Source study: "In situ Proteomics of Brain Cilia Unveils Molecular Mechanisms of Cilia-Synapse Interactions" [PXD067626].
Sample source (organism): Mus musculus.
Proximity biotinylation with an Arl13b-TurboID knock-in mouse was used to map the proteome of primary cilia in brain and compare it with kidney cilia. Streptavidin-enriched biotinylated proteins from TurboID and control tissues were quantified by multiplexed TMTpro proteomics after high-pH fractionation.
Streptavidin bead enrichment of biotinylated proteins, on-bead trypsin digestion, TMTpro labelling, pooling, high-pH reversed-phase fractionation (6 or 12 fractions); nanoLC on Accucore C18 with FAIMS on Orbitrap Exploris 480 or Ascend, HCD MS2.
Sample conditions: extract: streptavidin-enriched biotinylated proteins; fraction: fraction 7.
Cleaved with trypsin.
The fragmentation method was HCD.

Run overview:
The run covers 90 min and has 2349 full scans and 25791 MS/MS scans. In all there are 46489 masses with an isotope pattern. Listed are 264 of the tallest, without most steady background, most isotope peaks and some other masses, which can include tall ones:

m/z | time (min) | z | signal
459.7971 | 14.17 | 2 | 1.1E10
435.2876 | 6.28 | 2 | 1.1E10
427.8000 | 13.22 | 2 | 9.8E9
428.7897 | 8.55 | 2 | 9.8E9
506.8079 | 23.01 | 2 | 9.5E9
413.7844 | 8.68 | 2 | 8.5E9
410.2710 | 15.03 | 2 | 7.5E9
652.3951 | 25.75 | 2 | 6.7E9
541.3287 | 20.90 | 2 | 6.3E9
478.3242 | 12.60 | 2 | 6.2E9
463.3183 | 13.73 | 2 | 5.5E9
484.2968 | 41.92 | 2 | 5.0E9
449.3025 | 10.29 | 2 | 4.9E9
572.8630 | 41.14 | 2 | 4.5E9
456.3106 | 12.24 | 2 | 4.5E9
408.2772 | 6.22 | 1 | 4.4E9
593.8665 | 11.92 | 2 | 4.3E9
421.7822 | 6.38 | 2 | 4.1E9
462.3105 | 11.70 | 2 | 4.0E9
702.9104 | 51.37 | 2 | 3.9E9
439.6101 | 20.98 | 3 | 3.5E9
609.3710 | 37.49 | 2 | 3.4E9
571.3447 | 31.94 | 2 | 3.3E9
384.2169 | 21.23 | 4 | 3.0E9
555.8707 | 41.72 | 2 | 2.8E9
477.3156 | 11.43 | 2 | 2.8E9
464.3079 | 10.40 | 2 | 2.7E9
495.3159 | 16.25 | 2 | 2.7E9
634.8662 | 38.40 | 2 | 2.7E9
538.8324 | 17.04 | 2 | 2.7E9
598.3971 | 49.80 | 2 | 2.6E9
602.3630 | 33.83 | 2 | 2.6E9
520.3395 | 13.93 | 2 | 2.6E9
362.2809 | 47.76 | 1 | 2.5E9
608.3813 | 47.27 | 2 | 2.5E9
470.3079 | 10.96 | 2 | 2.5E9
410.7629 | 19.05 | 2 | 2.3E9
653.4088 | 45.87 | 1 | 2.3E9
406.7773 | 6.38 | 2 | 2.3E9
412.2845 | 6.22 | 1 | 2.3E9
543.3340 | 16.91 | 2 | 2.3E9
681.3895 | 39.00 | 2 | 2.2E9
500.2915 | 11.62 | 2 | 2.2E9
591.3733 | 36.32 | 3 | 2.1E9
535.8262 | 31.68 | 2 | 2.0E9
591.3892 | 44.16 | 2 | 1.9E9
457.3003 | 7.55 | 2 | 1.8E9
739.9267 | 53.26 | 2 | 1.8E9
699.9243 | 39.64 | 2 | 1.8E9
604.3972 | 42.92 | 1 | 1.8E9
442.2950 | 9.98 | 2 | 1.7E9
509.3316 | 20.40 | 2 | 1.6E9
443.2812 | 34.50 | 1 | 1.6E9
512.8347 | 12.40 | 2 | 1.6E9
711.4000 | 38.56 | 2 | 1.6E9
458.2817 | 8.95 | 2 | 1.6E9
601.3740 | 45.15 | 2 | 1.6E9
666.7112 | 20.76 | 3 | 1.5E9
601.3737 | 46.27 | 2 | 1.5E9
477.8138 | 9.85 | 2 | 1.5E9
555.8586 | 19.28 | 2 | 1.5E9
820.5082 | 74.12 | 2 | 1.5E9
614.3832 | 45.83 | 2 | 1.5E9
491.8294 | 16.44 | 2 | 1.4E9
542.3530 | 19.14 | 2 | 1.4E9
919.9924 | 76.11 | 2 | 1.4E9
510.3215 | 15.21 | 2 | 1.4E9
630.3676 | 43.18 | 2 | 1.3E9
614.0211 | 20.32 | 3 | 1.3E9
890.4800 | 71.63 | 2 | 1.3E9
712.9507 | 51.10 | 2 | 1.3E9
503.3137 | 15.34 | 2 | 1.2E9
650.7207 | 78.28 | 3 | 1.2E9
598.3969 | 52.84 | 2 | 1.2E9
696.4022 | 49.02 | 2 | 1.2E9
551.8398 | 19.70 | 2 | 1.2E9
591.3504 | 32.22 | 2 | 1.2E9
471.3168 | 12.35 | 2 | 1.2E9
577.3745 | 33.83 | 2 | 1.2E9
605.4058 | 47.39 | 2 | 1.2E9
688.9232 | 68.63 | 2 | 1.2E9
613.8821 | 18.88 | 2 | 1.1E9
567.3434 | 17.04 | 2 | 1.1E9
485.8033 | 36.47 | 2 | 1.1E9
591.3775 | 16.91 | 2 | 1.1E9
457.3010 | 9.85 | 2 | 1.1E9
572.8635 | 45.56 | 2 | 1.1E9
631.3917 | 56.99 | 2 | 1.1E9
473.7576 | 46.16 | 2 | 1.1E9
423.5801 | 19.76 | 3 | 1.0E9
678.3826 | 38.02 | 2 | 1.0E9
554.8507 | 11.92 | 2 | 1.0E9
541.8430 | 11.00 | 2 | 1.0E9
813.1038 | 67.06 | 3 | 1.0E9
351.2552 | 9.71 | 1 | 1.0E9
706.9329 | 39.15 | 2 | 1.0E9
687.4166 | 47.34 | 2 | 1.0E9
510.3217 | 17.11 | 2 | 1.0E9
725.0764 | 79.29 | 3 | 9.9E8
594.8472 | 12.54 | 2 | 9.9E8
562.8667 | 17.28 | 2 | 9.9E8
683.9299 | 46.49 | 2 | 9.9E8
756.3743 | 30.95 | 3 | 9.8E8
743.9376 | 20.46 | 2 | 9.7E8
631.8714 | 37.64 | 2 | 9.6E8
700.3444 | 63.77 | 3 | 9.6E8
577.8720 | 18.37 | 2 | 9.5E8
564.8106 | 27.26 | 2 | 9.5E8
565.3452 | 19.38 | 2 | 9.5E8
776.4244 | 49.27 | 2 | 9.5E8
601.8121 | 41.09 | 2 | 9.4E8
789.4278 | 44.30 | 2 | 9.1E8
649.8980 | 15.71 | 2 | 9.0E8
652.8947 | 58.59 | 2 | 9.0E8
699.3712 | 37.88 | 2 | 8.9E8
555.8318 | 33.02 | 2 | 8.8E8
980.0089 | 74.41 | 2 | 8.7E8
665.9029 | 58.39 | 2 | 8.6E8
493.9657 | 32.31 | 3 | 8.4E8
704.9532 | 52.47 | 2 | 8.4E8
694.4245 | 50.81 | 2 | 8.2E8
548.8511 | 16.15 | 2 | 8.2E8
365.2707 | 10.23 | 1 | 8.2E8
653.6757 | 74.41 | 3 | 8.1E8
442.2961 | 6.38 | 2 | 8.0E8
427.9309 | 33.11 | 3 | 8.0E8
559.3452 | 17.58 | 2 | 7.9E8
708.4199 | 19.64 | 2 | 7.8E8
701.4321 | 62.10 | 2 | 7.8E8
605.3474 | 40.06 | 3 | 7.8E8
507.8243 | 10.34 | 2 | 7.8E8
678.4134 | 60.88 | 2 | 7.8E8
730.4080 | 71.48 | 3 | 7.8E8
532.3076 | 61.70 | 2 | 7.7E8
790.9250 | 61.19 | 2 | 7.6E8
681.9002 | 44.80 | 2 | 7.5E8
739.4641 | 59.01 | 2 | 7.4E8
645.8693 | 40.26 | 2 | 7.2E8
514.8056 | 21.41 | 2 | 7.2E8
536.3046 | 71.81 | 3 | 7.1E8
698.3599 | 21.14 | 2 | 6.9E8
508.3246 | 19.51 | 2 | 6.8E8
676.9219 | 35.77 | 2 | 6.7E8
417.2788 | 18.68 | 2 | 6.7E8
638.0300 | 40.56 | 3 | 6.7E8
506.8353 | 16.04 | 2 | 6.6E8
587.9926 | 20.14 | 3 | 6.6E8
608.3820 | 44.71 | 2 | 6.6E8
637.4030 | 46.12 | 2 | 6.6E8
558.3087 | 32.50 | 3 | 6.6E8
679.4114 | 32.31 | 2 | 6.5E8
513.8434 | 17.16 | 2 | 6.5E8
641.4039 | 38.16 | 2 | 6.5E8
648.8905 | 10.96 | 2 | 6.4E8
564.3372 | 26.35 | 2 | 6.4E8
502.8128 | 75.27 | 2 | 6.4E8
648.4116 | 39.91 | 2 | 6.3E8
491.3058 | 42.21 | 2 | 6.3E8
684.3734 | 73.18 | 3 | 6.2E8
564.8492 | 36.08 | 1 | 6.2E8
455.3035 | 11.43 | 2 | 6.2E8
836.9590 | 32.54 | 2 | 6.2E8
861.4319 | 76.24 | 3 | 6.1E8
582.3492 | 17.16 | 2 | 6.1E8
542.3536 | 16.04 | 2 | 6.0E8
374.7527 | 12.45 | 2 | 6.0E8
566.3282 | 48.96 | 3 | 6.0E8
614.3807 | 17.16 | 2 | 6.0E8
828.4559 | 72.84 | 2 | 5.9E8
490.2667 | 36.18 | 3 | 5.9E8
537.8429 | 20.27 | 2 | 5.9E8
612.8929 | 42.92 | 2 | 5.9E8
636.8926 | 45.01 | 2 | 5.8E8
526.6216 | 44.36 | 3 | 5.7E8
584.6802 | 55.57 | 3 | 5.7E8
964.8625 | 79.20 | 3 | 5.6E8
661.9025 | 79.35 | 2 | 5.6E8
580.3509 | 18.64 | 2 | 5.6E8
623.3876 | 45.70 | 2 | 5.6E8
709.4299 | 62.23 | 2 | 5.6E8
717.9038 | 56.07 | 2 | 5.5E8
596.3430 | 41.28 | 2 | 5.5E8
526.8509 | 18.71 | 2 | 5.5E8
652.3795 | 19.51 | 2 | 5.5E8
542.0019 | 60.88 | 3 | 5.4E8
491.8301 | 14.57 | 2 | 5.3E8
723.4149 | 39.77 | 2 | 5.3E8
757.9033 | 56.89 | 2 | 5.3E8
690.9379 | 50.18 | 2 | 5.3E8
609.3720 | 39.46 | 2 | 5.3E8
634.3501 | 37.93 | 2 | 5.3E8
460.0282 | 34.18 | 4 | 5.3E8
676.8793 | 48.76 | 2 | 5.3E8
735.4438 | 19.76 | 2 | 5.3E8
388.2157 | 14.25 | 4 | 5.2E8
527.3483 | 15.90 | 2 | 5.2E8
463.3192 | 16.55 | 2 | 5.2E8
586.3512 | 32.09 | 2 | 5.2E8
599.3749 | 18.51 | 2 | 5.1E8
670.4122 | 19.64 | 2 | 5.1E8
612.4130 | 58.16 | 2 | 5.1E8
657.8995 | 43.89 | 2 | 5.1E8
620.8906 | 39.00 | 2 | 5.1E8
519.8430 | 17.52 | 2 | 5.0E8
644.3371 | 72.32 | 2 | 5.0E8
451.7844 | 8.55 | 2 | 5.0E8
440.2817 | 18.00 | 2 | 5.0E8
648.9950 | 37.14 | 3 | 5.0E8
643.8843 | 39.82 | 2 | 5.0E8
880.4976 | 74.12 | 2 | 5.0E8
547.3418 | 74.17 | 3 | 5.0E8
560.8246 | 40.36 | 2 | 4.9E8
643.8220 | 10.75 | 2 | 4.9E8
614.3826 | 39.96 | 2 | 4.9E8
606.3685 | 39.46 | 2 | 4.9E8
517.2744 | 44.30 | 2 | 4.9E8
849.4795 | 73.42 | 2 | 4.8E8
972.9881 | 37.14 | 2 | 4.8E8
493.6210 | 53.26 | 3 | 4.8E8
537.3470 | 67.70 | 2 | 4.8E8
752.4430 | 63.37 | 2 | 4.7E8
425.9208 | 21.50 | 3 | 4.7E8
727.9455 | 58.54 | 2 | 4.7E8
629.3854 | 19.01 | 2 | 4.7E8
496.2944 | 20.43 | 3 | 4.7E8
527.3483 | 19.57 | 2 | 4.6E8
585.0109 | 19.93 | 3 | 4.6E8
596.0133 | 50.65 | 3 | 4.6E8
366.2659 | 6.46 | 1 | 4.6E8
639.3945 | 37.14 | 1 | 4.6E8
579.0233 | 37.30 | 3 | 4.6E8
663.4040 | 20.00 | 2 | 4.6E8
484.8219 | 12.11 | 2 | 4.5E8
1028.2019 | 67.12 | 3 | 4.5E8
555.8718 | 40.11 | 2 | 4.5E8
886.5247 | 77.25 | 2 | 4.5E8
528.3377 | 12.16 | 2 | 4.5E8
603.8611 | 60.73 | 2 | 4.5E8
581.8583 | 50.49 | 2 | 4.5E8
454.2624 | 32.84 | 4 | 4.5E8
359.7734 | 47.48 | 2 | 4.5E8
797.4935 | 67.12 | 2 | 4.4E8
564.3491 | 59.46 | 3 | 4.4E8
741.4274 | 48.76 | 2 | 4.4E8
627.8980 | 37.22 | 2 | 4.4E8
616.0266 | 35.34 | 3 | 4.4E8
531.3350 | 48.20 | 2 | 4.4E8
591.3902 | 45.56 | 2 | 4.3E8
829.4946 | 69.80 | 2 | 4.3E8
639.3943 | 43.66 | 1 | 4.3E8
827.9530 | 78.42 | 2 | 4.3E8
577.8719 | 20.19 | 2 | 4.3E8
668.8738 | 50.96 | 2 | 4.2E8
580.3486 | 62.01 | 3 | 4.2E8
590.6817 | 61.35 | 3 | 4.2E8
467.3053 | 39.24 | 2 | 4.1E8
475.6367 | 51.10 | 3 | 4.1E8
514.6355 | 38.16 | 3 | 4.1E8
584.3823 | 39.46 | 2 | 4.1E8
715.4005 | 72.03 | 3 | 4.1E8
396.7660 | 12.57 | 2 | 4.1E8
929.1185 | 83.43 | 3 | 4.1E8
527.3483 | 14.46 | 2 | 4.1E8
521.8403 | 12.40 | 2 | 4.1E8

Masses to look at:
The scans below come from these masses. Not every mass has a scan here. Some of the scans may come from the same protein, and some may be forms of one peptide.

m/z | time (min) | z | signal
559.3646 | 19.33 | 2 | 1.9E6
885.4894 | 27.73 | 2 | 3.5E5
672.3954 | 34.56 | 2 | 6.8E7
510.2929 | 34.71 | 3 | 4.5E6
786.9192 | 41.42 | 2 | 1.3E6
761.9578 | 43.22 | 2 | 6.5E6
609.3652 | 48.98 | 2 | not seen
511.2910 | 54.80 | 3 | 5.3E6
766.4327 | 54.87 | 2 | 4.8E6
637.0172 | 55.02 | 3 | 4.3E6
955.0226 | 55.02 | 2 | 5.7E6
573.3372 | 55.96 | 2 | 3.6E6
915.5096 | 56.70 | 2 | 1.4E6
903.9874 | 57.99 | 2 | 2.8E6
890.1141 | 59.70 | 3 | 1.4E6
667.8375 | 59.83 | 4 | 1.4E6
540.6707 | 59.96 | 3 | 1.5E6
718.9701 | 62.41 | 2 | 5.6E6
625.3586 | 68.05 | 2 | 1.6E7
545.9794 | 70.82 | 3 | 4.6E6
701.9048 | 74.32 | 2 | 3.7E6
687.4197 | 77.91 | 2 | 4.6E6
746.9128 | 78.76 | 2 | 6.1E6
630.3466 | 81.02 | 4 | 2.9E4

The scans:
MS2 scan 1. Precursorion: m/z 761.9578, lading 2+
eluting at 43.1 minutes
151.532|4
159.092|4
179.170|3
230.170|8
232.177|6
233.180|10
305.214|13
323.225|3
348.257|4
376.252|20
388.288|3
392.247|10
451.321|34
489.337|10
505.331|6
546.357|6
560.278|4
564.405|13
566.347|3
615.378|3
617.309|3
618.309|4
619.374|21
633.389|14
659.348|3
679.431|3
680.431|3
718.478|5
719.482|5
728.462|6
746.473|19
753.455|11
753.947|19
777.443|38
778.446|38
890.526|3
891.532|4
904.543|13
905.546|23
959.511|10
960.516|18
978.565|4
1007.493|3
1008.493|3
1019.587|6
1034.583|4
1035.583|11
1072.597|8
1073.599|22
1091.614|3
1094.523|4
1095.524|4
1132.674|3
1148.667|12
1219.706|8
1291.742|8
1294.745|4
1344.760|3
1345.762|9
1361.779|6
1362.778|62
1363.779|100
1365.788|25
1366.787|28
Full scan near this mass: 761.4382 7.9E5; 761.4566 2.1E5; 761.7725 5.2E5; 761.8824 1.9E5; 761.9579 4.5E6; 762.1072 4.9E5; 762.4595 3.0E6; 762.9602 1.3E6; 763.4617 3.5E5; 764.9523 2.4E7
Annotation: y1 at 451.321; y2 at 566.347; y4 at 777.443; y5 at 890.526; y7 at 1034.583; b1 at 376.252; b2 at 489.337; b3 at 546.357; b4 at 633.389; b5 at 746.473; b8 at 1072.597; b4-18 at 615.378; b5-18 at 728.462; a1 at 348.257; a5 at 718.478; whole tag at 305.214
Candidates, best first:
1) [TMTpro]-ALGSLPNDK[TMTpro] - 0.99

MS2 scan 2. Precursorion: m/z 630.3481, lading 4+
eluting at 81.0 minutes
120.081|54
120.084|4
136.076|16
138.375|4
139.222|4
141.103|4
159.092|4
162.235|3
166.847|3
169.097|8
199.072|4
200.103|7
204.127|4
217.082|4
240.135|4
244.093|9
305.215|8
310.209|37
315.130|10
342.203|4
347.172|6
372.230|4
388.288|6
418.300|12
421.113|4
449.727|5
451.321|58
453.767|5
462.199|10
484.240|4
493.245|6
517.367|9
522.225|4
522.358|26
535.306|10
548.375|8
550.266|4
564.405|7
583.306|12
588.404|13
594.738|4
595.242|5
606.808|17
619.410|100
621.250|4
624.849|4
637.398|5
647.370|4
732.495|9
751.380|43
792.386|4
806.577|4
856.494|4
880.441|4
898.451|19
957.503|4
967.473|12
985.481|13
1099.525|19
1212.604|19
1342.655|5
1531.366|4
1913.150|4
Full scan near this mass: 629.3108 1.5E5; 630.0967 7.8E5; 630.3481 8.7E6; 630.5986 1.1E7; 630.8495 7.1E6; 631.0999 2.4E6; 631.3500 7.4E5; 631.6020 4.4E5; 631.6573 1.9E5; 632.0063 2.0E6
Annotation: y1 at 451.321; y2 at 522.358; y3 at 619.410; y3^2+ at 310.209; y4 at 732.495; b2 at 535.306; b4 at 751.380; b5 at 898.451; b6 at 985.481; b7 at 1099.525; b8 at 1212.604; b5-18 at 880.441; b6-18 at 967.473; b9-17 at 1342.655; PA-28 internal at 141.103; PA internal at 169.097; TD-18 internal at 199.072; AQ internal at 200.103; TD internal at 217.082; QD internal at 244.093; AQD internal at 315.130; DLL internal at 342.203; FAQ internal at 347.172; FAQD internal at 462.199; immonium F at 120.081; whole tag at 305.215
Candidates, best first:
1) [TMTpro]-TETDFSNLFAQDLLPAK[TMTpro] - 0.99

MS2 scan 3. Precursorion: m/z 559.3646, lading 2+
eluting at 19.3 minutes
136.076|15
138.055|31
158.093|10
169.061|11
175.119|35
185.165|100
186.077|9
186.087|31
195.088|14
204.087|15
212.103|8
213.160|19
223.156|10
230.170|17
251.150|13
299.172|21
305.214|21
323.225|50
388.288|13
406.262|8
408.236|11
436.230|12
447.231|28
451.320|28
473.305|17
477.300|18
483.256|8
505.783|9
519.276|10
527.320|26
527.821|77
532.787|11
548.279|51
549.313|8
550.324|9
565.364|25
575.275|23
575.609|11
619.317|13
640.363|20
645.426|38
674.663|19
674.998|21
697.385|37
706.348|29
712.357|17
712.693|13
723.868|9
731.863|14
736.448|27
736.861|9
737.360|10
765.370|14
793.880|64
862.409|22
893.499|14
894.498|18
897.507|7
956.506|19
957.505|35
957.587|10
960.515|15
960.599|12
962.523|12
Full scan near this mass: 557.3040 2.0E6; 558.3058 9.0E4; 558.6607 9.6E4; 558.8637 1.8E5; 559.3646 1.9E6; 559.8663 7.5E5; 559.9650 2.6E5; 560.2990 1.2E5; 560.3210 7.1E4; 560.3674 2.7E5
Annotation: no assignments
Candidates, best first: no confident match

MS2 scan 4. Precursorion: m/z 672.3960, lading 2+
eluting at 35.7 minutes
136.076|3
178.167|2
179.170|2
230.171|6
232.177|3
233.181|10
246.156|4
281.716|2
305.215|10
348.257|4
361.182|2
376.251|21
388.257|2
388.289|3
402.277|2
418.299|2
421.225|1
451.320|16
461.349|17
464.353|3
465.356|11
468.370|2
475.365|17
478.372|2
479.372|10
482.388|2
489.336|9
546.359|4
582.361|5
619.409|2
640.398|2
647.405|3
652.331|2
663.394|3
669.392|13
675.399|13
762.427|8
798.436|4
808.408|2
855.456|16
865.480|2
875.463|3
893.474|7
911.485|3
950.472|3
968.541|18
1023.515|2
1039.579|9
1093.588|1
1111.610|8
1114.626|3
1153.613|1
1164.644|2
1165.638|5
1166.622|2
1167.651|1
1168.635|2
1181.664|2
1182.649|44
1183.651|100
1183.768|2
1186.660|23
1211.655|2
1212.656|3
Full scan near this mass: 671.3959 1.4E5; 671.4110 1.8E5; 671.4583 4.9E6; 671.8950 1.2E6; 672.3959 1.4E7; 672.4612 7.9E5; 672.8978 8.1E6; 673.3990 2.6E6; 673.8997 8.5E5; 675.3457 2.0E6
Annotation: y1 at 451.320; y2 at 582.361; y3 at 669.392; y4 at 798.436; y5 at 855.456; y6 at 968.541; b1 at 376.251; b2 at 489.336; b3 at 546.359; b4 at 675.399; b5 at 762.427; b6 at 893.474; b6-18 at 875.463; a1 at 348.257; a4 at 647.405; a6 at 865.480; precursor-18^2+ at 663.394; whole tag at 305.215
Candidates, best first:
1) [TMTpro]-ALGESMK[TMTpro] - 0.99

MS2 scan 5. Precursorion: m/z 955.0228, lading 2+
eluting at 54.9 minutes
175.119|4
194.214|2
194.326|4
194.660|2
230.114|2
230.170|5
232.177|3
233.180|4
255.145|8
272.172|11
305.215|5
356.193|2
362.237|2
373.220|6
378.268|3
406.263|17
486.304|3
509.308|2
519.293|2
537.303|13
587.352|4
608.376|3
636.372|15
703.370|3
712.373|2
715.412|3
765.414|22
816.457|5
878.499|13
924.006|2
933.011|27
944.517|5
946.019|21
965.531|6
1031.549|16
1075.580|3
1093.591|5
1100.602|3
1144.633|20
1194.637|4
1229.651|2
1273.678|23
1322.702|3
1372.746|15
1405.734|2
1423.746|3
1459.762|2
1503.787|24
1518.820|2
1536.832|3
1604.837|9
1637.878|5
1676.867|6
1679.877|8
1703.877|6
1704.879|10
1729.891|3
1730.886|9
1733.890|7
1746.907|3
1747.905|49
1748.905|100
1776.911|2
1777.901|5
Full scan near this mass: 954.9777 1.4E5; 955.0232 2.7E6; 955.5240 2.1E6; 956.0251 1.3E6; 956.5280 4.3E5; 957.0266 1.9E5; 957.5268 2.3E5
Annotation: y1 at 175.119; y2 at 272.172; y3 at 373.220; y4 at 486.304; y5 at 587.352; y6 at 715.412; y7 at 816.457; y8 at 944.517; y9 at 1031.549; y10 at 1144.633; y11 at 1273.678; y12 at 1372.746; y13 at 1503.787; b1 at 406.263; b2 at 537.303; b3 at 636.372; b4 at 765.414; b5 at 878.499; b6 at 965.531; b7 at 1093.591; b8 at 1194.637; b9 at 1322.702; b10 at 1423.746; b11 at 1536.832; b12 at 1637.878; y2-17 at 255.145; y3-17 at 356.193; b2-18 at 519.293; b7-18 at 1075.580; b10-18 at 1405.734; b11-18 at 1518.820; a1 at 378.268; a2 at 509.308; a3 at 608.376; precursor-18^2+ at 946.019; QT internal at 230.114; whole tag at 305.215
Candidates, best first:
1) [TMTpro]-TMVELSQTQTLTPR - 0.99

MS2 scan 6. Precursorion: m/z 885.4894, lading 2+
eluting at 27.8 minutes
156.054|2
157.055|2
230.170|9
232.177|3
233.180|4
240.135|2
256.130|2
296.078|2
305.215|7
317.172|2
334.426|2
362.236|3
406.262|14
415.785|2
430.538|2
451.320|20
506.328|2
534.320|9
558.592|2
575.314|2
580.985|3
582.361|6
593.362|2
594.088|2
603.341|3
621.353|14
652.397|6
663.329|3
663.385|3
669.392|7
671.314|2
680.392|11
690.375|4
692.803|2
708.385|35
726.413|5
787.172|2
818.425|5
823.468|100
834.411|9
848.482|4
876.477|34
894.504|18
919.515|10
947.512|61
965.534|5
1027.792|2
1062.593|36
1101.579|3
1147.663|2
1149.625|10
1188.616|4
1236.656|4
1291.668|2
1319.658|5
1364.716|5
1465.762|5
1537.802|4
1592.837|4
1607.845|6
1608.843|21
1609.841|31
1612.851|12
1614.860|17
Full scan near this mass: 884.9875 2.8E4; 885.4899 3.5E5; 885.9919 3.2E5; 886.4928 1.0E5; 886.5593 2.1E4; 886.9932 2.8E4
Annotation: y1 at 451.320; y2 at 582.361; y3 at 669.392; y4 at 726.413; y5 at 823.468; y6 at 894.504; y7 at 965.534; y8 at 1062.593; y9 at 1149.625; y9^2+ at 575.314; y10 at 1236.656; y11 at 1364.716; b1 at 406.262; b2 at 534.320; b3 at 621.353; b4 at 708.385; b6 at 876.477; b7 at 947.512; b9 at 1101.579; b10 at 1188.616; b11 at 1319.658; b3-18 at 603.341; b4-18 at 690.375; a2 at 506.328; a3 at 593.362; a4 at 680.392; a6 at 848.482; a7 at 919.515; a11 at 1291.668; PAA internal at 240.135; SPA internal at 256.130; whole tag at 305.215
Candidates, best first:
1) [TMTpro]-TQSSPAAPGSMK[TMTpro] - 0.99

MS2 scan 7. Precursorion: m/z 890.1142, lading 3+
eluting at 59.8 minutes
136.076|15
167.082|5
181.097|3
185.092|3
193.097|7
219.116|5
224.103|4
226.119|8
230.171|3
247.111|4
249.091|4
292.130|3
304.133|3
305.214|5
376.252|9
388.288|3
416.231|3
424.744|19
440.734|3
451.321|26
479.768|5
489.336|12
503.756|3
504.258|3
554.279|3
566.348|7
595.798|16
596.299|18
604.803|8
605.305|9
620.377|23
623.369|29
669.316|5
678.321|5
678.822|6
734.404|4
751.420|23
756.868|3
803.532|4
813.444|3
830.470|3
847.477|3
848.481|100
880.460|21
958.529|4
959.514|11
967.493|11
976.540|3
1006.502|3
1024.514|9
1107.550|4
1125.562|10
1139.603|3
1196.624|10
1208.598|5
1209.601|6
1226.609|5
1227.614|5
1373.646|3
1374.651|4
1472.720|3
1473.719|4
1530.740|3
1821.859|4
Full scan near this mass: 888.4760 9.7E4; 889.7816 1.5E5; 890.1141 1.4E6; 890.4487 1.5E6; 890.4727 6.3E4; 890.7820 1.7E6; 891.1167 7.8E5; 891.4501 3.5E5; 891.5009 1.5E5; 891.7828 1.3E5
Annotation: y1 at 451.321; y2 at 566.348; y3 at 623.369; y5 at 848.481; y5^2+ at 424.744; y6 at 976.540; y7 at 1139.603; y8 at 1196.624; b1 at 376.252; b2 at 489.336; b3 at 620.377; b4 at 751.420; b5 at 880.460; b6 at 967.493; b7 at 1024.514; b8 at 1125.562; b9 at 1226.609; b10 at 1373.646; b11 at 1472.720; y4-17 at 734.404; y5-18 at 830.470; y5-17^2+ at 416.231; y6-18 at 958.529; y6-17 at 959.514; y6-18^2+ at 479.768; b7-18 at 1006.502; b8-18 at 1107.550; b9-18 at 1208.598; M[Oxidation]V-28 internal at 219.116; QP internal at 226.119; M[Oxidation]V internal at 247.111; TM[Oxidation] internal at 249.091; YQ internal at 292.130; M[Oxidation]VG internal at 304.133; immonium Y at 136.076; whole tag at 305.214; b9-18 iso1 at 1209.601; b9 iso1 at 1227.614; b10 iso1 at 1374.651; b11 iso1 at 1473.719
Candidates, best first:
1) [TMTpro]-ALMMESGTTM[Oxidation]VGYQPQGDK[TMTpro] - 0.99

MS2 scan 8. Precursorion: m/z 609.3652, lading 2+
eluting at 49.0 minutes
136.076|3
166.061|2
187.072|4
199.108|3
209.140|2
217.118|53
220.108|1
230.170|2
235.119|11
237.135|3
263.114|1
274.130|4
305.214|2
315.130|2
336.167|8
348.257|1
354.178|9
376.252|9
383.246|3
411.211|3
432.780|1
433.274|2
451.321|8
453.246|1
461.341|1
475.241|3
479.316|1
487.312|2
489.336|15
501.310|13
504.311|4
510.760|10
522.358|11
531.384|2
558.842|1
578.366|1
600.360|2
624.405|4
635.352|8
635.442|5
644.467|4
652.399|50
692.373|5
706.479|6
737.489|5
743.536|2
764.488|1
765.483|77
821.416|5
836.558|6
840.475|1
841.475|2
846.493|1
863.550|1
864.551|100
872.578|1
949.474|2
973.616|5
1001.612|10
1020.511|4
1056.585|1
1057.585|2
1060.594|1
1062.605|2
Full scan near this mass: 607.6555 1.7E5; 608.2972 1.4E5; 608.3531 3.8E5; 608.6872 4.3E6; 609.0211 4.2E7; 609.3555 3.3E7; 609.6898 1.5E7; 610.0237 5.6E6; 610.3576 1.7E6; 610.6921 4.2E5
Annotation: y2 at 217.118; y3 at 354.178; y4 at 453.246; b1 at 376.252; b2 at 489.336; b3 at 652.399; b4 at 765.483; b5 at 864.551; b6 at 1001.612; b6^2+ at 501.310; y2-18 at 199.108; y3-18 at 336.167; a1 at 348.257; a2 at 461.341; a3 at 624.405; a4 at 737.489; a5 at 836.558; a6 at 973.616; precursor-18^2+ at 600.360; VH-28 internal at 209.140; HP internal at 235.119; VH internal at 237.135; immonium Y at 136.076; whole tag at 305.214
Candidates, best first:
1) [TMTpro]-ALYIVHPT - 0.99

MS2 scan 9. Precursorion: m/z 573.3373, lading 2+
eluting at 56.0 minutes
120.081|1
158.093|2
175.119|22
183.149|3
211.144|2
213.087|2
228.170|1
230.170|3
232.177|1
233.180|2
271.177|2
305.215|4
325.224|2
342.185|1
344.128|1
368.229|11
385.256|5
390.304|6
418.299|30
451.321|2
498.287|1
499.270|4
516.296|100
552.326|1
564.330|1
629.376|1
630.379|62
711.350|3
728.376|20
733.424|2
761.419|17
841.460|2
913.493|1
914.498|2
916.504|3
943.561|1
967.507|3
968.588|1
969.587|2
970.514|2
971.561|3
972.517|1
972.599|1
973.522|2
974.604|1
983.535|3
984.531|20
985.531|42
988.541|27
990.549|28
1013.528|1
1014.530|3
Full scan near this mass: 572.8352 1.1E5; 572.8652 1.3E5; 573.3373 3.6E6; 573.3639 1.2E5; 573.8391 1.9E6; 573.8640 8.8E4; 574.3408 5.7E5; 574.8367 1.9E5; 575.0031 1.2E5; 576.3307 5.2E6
Annotation: y1 at 175.119; y3 at 385.256; y4 at 516.296; y6 at 728.376; b1 at 418.299; b3 at 630.379; b4 at 761.419; b6 at 971.561; y1-17 at 158.093; y2-17 at 271.177; y3-17 at 368.229; y4-18 at 498.287; y4-17 at 499.270; y6-17 at 711.350; a1 at 390.304; a4 at 733.424; a6 at 943.561; precursor-18^2+ at 564.330; PL-28 internal at 183.149; PL internal at 211.144; PD internal at 213.087; MPL internal at 342.185; PDM internal at 344.128; whole tag at 305.215
Candidates, best first:
1) [TMTpro]-LPDMPLR - 0.85
2) other - 0.15

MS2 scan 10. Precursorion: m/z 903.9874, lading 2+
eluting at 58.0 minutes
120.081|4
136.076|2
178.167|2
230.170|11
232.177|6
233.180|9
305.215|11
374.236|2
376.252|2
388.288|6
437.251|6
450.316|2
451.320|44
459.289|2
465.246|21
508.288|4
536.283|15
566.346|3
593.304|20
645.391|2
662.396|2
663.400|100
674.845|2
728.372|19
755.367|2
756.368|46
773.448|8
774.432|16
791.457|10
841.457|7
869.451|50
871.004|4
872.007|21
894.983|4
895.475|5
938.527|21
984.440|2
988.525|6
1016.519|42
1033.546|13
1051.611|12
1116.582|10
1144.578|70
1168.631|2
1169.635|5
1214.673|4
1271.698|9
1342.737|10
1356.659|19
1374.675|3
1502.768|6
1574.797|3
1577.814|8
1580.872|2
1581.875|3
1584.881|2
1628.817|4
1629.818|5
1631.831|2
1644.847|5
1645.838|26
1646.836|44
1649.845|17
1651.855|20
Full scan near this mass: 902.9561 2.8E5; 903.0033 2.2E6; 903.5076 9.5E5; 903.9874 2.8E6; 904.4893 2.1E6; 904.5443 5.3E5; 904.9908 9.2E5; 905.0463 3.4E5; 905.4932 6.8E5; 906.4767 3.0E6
Annotation: y1 at 451.320; y2 at 566.346; y3 at 663.400; y4 at 791.457; y5 at 938.527; y6 at 1051.611; y7 at 1214.673; y8 at 1271.698; y9 at 1342.737; b1 at 465.246; b2 at 536.283; b3 at 593.304; b4 at 756.368; b5 at 869.451; b6 at 1016.519; b7 at 1144.578; b9 at 1356.659; y3-18 at 645.391; y4-18 at 773.448; y4-17 at 774.432; a1 at 437.251; a2 at 508.288; a4 at 728.372; a5 at 841.457; a6 at 988.525; a7 at 1116.582; precursor-18^2+ at 894.983; precursor-17^2+ at 895.475; immonium F at 120.081; immonium Y at 136.076; whole tag at 305.215
Candidates, best first:
1) [TMTpro]-C[Carbamidomethyl]AGYLFQPDK[TMTpro] - 0.99

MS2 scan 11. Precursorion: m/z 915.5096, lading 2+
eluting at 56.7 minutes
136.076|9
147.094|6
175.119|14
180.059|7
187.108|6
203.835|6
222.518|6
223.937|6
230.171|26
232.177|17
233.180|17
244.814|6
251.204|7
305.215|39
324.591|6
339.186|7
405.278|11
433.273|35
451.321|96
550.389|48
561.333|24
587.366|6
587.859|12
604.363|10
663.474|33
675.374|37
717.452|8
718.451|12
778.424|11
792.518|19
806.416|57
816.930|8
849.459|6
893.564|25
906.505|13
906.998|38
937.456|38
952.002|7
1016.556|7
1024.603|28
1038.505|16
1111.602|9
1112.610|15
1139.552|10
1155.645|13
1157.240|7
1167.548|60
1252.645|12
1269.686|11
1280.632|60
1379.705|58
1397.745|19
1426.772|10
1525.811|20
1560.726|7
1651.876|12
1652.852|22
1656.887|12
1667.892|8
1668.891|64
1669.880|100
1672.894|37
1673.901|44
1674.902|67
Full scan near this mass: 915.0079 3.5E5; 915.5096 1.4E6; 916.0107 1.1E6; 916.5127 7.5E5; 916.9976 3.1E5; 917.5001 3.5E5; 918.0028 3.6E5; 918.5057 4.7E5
Annotation: y1 at 451.321; y2 at 550.389; y3 at 663.474; y4 at 792.518; y5 at 893.564; y6 at 1024.603; y7 at 1155.645; y8 at 1269.686; y9 at 1397.745; b1 at 433.273; b2 at 561.333; b3 at 675.374; b4 at 806.416; b5 at 937.456; b6 at 1038.505; b7 at 1167.548; b8 at 1280.632; b9 at 1379.705; a1 at 405.278; a4 at 778.424; a7 at 1139.552; a8 at 1252.645; precursor-18^2+ at 906.505; precursor-17^2+ at 906.998; whole tag at 305.215
Candidates, best first:
1) [TMTpro]-QQNMMTEIVK[TMTpro] - 0.99

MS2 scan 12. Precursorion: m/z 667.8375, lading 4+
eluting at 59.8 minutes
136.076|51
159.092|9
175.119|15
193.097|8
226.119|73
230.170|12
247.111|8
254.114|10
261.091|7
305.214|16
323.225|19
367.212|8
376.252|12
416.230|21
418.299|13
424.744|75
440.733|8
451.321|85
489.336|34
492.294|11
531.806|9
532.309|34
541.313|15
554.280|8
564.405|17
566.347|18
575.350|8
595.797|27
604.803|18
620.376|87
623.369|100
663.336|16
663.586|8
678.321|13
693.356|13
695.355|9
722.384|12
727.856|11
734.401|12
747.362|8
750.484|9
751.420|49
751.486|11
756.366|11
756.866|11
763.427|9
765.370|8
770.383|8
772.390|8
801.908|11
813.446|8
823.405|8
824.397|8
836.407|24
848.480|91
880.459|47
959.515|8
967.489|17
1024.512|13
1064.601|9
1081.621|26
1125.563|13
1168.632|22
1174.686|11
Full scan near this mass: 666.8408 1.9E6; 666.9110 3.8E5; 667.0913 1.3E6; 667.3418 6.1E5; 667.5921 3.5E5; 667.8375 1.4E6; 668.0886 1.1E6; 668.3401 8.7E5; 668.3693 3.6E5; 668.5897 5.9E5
Same neutral mass as scan 7, at another charge and at about the same time. Shared peaks include scan 7's b6, b7, b8, y1, y2, y3, y5 and y5^2+.
Annotation: y1 at 451.321; y2 at 566.347; y3 at 623.369; y5 at 848.480; y5^2+ at 424.744; y11^2+ at 772.390; b1 at 376.252; b2 at 489.336; b3 at 620.376; b4 at 751.420; b5 at 880.459; b6 at 967.489; b7 at 1024.512; b8 at 1125.563; y4-17 at 734.401; y4-18^2+ at 367.212; y5-17^2+ at 416.230; y6-17 at 959.515; precursor-18^4+ at 663.336; precursor-17^4+ at 663.586; QP internal at 226.119; M[Oxidation]V internal at 247.111; ME internal at 261.091; immonium Y at 136.076; whole tag at 305.214
Candidates, best first:
1) [TMTpro]-ALMMESGTTM[Oxidation]VGYQPQGDK[TMTpro] - 0.99

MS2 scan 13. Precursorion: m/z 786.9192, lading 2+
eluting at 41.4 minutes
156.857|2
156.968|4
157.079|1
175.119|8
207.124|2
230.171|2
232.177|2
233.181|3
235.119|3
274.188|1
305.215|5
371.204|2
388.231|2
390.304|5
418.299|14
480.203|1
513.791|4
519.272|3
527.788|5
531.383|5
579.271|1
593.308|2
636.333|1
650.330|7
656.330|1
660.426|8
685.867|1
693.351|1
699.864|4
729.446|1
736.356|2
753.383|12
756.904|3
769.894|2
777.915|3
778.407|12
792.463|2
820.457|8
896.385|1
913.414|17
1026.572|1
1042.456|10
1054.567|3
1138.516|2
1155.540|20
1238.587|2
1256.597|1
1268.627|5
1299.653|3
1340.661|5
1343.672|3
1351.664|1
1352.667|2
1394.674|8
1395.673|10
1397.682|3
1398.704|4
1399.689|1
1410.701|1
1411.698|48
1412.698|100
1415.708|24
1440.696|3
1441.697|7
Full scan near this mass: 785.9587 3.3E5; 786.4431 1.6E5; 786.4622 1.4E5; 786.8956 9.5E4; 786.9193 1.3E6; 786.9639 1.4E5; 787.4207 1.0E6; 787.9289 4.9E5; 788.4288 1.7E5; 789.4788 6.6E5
Annotation: y1 at 175.119; y2 at 274.188; y3 at 388.231; y4 at 519.272; y5 at 656.330; y6 at 753.383; y7 at 913.414; y8 at 1042.456; y9 at 1155.540; b1 at 418.299; b2 at 531.383; b3 at 660.426; b4 at 820.457; b6 at 1054.567; b6^2+ at 527.788; b7^2+ at 593.308; b8 at 1299.653; b8^2+ at 650.330; b9^2+ at 699.864; y3-17 at 371.204; y6-17 at 736.356; y7-17 at 896.385; y9-17 at 1138.516; a1 at 390.304; a4 at 792.463; a6 at 1026.572; precursor-18^2+ at 777.915; precursor-17^2+ at 778.407; PHMN internal at 480.203; PHMNV internal at 579.271; whole tag at 305.215
Candidates, best first:
1) [TMTpro]-LLEC[Carbamidomethyl]PHMNVR - 0.99

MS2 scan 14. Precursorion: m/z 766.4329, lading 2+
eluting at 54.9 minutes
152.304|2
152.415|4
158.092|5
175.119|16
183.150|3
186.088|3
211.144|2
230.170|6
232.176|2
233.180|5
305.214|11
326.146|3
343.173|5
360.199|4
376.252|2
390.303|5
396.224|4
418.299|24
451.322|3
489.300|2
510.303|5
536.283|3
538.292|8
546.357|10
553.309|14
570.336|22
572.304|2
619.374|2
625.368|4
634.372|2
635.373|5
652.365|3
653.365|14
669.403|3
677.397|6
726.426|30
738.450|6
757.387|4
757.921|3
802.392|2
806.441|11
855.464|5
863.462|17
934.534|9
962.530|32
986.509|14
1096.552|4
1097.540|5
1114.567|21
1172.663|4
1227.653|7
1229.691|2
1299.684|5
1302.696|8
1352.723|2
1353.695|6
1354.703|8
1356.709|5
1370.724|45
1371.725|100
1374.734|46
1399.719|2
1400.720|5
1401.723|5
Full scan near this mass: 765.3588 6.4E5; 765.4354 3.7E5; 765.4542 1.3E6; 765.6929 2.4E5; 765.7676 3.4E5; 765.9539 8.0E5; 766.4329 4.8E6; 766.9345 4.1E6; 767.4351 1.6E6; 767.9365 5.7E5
Annotation: y1 at 175.119; y3 at 360.199; y5 at 570.336; y6 at 669.403; y7 at 726.426; y8 at 855.464; y9 at 986.509; y10 at 1114.567; b1 at 418.299; b2 at 546.357; b3 at 677.397; b4 at 806.441; b5 at 863.462; b6 at 962.530; b8 at 1172.663; b9 at 1229.691; y1-17 at 158.092; y3-17 at 343.173; y5-17 at 553.309; y10-18 at 1096.552; y10-17 at 1097.540; a1 at 390.303; a6 at 934.534; precursor-17^2+ at 757.921; PL-28 internal at 183.150; GQ internal at 186.088; PL internal at 211.144; PLGQ internal at 396.224; whole tag at 305.214
Candidates, best first:
1) [TMTpro]-LQMEGVPLGQR - 0.99

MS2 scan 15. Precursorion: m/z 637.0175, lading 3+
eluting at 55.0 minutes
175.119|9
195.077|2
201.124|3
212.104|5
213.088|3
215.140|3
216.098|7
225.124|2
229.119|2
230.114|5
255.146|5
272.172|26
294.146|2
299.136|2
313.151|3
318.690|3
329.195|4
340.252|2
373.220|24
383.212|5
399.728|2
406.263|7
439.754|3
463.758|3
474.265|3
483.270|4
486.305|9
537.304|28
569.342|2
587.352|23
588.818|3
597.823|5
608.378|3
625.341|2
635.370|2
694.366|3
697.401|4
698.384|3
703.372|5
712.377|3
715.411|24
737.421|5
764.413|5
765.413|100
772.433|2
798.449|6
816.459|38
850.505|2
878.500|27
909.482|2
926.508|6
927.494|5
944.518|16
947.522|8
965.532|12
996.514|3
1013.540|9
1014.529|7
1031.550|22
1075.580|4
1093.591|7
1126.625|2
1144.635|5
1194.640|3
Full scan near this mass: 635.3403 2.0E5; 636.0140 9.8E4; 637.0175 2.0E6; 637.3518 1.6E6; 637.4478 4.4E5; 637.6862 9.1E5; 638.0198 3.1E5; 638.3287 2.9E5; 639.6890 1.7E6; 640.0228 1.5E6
Same neutral mass as scan 5, at another charge and at about the same time. The peaks in common include scan 5's y3, y4, y5, y6, y7, y8, y9 and y10.
Annotation: y1 at 175.119; y2 at 272.172; y3 at 373.220; y4 at 486.305; y5 at 587.352; y6 at 715.411; y7 at 816.459; y8 at 944.518; y9 at 1031.550; y10 at 1144.635; b1 at 406.263; b2 at 537.304; b4 at 765.413; b5 at 878.500; b6 at 965.532; b7 at 1093.591; b8 at 1194.640; y2-17 at 255.146; y5-18 at 569.342; y6-18 at 697.401; y6-17 at 698.384; y7-18 at 798.449; y7-18^2+ at 399.728; y8-18 at 926.508; y8-17 at 927.494; y8-18^2+ at 463.758; y9-18 at 1013.540; y9-17 at 1014.529; y10-18 at 1126.625; b6-18 at 947.522; b7-18 at 1075.580; a3 at 608.378; a4 at 737.421; a5 at 850.505; LS internal at 201.124; QT-18 internal at 212.104; TL internal at 215.140; SQ internal at 216.098; VE internal at 229.119; QT internal at 230.114
Candidates, best first:
1) [TMTpro]-TMVELSQTQTLTPR - 0.99

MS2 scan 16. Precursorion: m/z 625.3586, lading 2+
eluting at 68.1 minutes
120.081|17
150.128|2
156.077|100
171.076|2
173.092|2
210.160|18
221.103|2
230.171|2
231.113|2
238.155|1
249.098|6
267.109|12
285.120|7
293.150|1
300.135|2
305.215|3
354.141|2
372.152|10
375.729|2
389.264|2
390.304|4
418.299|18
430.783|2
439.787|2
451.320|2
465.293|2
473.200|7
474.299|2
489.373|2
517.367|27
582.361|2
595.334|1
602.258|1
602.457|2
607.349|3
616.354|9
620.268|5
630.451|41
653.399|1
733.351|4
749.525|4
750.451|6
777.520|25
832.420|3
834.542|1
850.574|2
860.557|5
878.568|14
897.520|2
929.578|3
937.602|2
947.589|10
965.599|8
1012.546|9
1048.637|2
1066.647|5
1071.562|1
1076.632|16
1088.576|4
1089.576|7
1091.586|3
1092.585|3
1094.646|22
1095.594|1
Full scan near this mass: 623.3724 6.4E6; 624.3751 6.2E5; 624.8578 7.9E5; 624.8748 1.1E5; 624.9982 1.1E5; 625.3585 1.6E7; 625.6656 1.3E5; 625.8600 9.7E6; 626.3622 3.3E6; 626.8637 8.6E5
Annotation: y1 at 156.077; y2 at 285.120; y3 at 372.152; y4 at 473.200; y5 at 620.268; y6 at 733.351; y7 at 832.420; b1 at 418.299; b2 at 517.367; b3 at 630.451; b4 at 777.520; b5 at 878.568; b6 at 965.599; b7 at 1094.646; y2-18 at 267.109; y3-18 at 354.141; y5-18 at 602.258; b5-18 at 860.557; b6-18 at 947.589; b7-18 at 1076.632; a1 at 390.304; a2 at 489.373; a3 at 602.457; a4 at 749.525; a5 at 850.574; a6 at 937.602; a7 at 1066.647; precursor-18^2+ at 616.354; immonium F at 120.081; whole tag at 305.215
Candidates, best first:
1) [TMTpro]-LVLFTSEH - 0.99

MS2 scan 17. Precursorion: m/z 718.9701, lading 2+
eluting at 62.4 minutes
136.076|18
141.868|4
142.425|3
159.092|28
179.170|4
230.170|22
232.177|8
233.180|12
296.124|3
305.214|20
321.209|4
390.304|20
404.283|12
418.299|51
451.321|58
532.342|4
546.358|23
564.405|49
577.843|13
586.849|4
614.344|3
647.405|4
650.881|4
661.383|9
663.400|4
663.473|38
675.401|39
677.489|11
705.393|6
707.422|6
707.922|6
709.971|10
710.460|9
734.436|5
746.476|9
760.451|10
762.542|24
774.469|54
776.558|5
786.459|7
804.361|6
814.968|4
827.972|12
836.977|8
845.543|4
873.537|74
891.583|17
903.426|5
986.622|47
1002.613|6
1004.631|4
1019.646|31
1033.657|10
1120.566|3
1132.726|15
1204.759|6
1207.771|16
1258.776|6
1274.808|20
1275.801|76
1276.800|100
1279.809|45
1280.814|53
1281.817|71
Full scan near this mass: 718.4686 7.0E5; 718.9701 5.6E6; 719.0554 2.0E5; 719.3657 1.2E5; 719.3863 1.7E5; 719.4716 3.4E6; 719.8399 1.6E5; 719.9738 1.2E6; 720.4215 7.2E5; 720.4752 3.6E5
Annotation: y1 at 451.321; y2 at 564.405; y3 at 663.473; y4 at 762.542; y5 at 891.583; y6 at 1019.646; b1 at 418.299; b2 at 546.358; b3 at 675.401; b4 at 774.469; b5 at 873.537; b6 at 986.622; y6-17 at 1002.613; a1 at 390.304; a3 at 647.405; a4 at 746.476; a5 at 845.543; precursor-18^2+ at 709.971; precursor-17^2+ at 710.460; whole tag at 305.214
Candidates, best first:
1) [TMTpro]-LQEVVLK[TMTpro] - 0.99

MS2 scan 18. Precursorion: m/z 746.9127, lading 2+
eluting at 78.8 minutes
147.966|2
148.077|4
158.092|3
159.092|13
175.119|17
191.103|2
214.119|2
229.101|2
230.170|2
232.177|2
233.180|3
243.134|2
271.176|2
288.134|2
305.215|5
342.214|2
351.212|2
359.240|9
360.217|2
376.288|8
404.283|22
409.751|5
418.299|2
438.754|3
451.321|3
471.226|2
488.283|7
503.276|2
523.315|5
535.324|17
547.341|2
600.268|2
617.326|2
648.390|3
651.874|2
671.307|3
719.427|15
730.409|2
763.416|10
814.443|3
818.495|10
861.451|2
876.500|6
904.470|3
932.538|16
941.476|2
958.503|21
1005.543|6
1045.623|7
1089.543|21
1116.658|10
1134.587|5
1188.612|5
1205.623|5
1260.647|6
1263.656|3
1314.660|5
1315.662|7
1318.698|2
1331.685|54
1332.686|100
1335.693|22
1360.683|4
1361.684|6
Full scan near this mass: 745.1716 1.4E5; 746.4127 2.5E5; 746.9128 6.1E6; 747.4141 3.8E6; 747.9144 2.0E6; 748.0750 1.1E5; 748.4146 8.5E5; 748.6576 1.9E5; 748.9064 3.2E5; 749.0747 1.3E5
Annotation: y1 at 175.119; y3 at 359.240; y4 at 488.283; y5 at 617.326; y6 at 730.409; y7 at 861.451; y8 at 958.503; y9 at 1089.543; b1 at 404.283; b2 at 535.324; b4 at 763.416; b5 at 876.500; b6 at 1005.543; b7 at 1134.587; b8 at 1205.623; b9 at 1318.698; y1-17 at 158.092; y2-17 at 271.176; y3-17 at 342.214; y8-17 at 941.476; a1 at 376.288; PMLE internal at 471.226; PMLEE internal at 600.268; PMLEEA internal at 671.307; whole tag at 305.215
Candidates, best first:
1) [TMTpro]-VMPMLEEALR - 0.99

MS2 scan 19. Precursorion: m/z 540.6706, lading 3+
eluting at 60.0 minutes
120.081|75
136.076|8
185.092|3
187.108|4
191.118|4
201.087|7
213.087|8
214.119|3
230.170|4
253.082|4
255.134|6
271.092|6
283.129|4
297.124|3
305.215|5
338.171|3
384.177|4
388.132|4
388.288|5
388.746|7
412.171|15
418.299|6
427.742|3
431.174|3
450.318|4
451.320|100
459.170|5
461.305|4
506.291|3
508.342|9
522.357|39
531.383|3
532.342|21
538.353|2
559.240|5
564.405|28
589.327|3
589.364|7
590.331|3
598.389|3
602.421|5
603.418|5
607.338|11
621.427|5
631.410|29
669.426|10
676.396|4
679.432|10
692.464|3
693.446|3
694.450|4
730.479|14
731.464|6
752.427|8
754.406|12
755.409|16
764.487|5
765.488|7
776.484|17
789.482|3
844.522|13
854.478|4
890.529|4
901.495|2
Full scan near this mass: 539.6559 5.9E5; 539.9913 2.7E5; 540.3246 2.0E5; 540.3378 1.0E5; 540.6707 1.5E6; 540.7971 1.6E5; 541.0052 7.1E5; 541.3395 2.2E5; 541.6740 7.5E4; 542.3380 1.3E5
Annotation: y1 at 451.320; y2 at 564.405; y3 at 679.432; y4 at 776.484; y4^2+ at 388.746; y5 at 890.529; b1 at 418.299; b2 at 532.342; b3 at 631.410; b4 at 730.479; b5 at 844.522; a3 at 603.418; PD-28 internal at 185.092; PD internal at 213.087; NV internal at 214.119; whole tag at 305.215
Candidates, best first:
1) [TMTpro]-INVVNPDLK[TMTpro] - 0.99

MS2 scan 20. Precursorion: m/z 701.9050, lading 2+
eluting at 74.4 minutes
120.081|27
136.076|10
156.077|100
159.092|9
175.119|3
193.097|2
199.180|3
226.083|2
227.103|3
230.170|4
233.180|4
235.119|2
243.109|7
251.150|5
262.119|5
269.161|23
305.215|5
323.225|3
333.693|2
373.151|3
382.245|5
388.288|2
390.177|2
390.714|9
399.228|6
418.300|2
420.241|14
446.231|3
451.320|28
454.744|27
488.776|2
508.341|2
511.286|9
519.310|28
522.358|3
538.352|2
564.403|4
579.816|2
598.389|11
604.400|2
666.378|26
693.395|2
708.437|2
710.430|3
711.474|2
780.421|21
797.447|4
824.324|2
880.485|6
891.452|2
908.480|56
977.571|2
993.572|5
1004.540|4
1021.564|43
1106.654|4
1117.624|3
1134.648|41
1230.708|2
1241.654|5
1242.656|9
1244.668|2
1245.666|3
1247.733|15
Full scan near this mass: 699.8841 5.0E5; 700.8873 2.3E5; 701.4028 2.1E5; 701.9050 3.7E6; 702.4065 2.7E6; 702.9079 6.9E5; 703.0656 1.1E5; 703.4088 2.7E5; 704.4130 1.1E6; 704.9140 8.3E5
Annotation: y1 at 156.077; y2 at 269.161; y3 at 382.245; b1 at 420.241; b2 at 519.310; b3 at 666.378; b4 at 780.421; b5 at 908.480; b6 at 1021.564; b7 at 1134.648; b8 at 1247.733; y2-18 at 251.150; b5-17 at 891.452; b6-17 at 1004.540; b7-17 at 1117.624; b8-17 at 1230.708; a5 at 880.485; a6 at 993.572; a7 at 1106.654; precursor-17^2+ at 693.395; NQ internal at 243.109; FN internal at 262.119; FNQ internal at 390.177; immonium F at 120.081; whole tag at 305.215
Candidates, best first:
1) [TMTpro]-DVFNQLLIH - 0.99

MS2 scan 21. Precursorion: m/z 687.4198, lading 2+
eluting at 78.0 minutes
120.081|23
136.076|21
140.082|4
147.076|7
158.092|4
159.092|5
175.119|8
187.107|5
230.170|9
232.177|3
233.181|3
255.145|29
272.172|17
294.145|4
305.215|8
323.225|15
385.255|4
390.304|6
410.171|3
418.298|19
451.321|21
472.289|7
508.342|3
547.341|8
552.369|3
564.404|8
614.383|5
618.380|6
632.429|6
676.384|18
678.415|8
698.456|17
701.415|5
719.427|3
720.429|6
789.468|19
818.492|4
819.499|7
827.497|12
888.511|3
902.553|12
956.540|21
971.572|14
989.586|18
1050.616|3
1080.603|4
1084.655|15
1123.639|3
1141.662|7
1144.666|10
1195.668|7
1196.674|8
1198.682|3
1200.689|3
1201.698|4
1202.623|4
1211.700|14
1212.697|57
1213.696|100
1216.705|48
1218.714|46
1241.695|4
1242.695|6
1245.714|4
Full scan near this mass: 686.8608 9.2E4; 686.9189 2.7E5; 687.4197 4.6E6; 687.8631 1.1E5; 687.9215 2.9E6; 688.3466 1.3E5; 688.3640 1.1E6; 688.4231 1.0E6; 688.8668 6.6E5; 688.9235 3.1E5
Annotation: y1 at 175.119; y2 at 272.172; y3 at 385.255; y4 at 472.289; y6 at 698.456; y7 at 827.497; y8 at 956.540; b1 at 418.298; b2 at 547.341; b3 at 676.384; b4 at 789.468; b5 at 902.553; b6 at 989.586; y1-17 at 158.092; y2-17 at 255.145; b6-18 at 971.572; b7-18 at 1084.655; a1 at 390.304; precursor-18^2+ at 678.415; whole tag at 305.215
Candidates, best first:
1) [TMTpro]-IEELLSLPR - 0.99

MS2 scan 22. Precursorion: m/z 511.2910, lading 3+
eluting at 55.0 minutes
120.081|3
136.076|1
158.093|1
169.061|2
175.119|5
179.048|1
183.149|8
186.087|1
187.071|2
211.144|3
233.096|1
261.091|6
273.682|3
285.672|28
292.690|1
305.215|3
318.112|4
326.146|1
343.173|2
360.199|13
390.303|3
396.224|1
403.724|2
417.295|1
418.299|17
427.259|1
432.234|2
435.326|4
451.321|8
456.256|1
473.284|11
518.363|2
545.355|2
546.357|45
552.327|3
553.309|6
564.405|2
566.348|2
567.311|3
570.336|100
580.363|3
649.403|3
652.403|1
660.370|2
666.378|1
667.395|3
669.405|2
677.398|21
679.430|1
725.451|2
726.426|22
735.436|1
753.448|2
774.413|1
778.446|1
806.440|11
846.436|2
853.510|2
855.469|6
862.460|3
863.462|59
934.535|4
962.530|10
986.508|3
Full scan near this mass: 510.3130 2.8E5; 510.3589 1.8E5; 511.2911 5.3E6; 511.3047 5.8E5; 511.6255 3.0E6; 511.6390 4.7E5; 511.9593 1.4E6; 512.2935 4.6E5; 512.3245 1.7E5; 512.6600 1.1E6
Same neutral mass as scan 14, in a different charge state and at about the same time. Recurring here: scan 14's b6, y1, y3, y5, y6, y7, y8 and y9.
Annotation: y1 at 175.119; y3 at 360.199; y4 at 473.284; y5 at 570.336; y5^2+ at 285.672; y6 at 669.405; y7 at 726.426; y8 at 855.469; y9 at 986.508; b1 at 418.299; b2 at 546.357; b3 at 677.398; b4 at 806.440; b5 at 863.462; b6 at 962.530; y1-17 at 158.093; y3-17 at 343.173; y4-17 at 456.256; y5-17 at 553.309; b3-17 at 660.370; b5-17 at 846.436; a1 at 390.303; a2 at 518.363; a3 at 649.403; a4 at 778.446; a6 at 934.535; EG-18 internal at 169.061; PL-28 internal at 183.149; GQ internal at 186.087; EG internal at 187.071; PL internal at 211.144; ME-28 internal at 233.096; ME internal at 261.091; MEG internal at 318.112; PLGQ internal at 396.224; whole tag at 305.215
Candidates, best first:
1) [TMTpro]-LQMEGVPLGQR - 0.99

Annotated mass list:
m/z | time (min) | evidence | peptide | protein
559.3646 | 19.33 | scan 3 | unknown | -
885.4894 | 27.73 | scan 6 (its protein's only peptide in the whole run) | [TMTpro]-TQSSPAAPGSMK[TMTpro] | Hdac5 (rests on one peptide)
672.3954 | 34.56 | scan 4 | [TMTpro]-ALGESMK[TMTpro] | Ipo4
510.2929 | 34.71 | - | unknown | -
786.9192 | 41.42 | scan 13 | [TMTpro]-LLEC[Carbamidomethyl]PHMNVR | Ipo4
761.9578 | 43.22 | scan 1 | [TMTpro]-ALGSLPNDK[TMTpro] | Ipo4
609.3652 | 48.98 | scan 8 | [TMTpro]-ALYIVHPT | Arhgap1
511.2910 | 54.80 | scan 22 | [TMTpro]-LQMEGVPLGQR | Ttc38
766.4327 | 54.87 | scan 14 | [TMTpro]-LQMEGVPLGQR | Ttc38
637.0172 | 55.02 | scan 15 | [TMTpro]-TMVELSQTQTLTPR | Ttc38
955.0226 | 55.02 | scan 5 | [TMTpro]-TMVELSQTQTLTPR | Ttc38
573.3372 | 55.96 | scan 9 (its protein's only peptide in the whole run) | [TMTpro]-LPDMPLR | Mief1 (rests on one peptide)
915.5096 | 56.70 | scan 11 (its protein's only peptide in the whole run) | [TMTpro]-QQNMMTEIVK[TMTpro] | Diaph2 (rests on one peptide)
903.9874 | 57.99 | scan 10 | [TMTpro]-C[Carbamidomethyl]AGYLFQPDK[TMTpro] | Gad1
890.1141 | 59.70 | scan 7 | [TMTpro]-ALMMESGTTM[Oxidation]VGYQPQGDK[TMTpro] | Gad1
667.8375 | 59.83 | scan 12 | [TMTpro]-ALMMESGTTM[Oxidation]VGYQPQGDK[TMTpro] | Gad1
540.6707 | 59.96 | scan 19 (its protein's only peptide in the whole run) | [TMTpro]-INVVNPDLK[TMTpro] | Hspbap1 (rests on one peptide)
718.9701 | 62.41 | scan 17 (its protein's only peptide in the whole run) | [TMTpro]-LQEVVLK[TMTpro] | Aifm3 (rests on one peptide)
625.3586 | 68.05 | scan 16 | [TMTpro]-LVLFTSEH | Gad1
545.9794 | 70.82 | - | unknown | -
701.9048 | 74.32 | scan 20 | [TMTpro]-DVFNQLLIH | Ttc38
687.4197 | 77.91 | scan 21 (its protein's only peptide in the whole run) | [TMTpro]-IEELLSLPR | Timmdc1 (rests on one peptide)
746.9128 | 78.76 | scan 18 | [TMTpro]-VMPMLEEALR | Ipo4
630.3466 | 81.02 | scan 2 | [TMTpro]-TETDFSNLFAQDLLPAK[TMTpro] | Gad1

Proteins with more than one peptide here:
- Scans 1, 4, 13 and 18: 4 peptides of Importin-4 (Ipo4, Q8VI75). These scans cover residues 353-362, 554-560, 706-715 and 1063-1071 of its 1082 residues.
- Scans 2, 7, 10, 12 and 16: 4 peptides of Glutamate decarboxylase 1 (Gad1, P48318). These scans cover residues 90-106, 281-288, 430-439 and 543-561 of its 593 residues.
- Scans 5, 14, 15, 20 and 22: 3 peptides of Tetratricopeptide repeat protein 38 (Ttc38, A3KMP2). These scans cover residues 91-104, 298-308 and 412-420 of its 465 residues.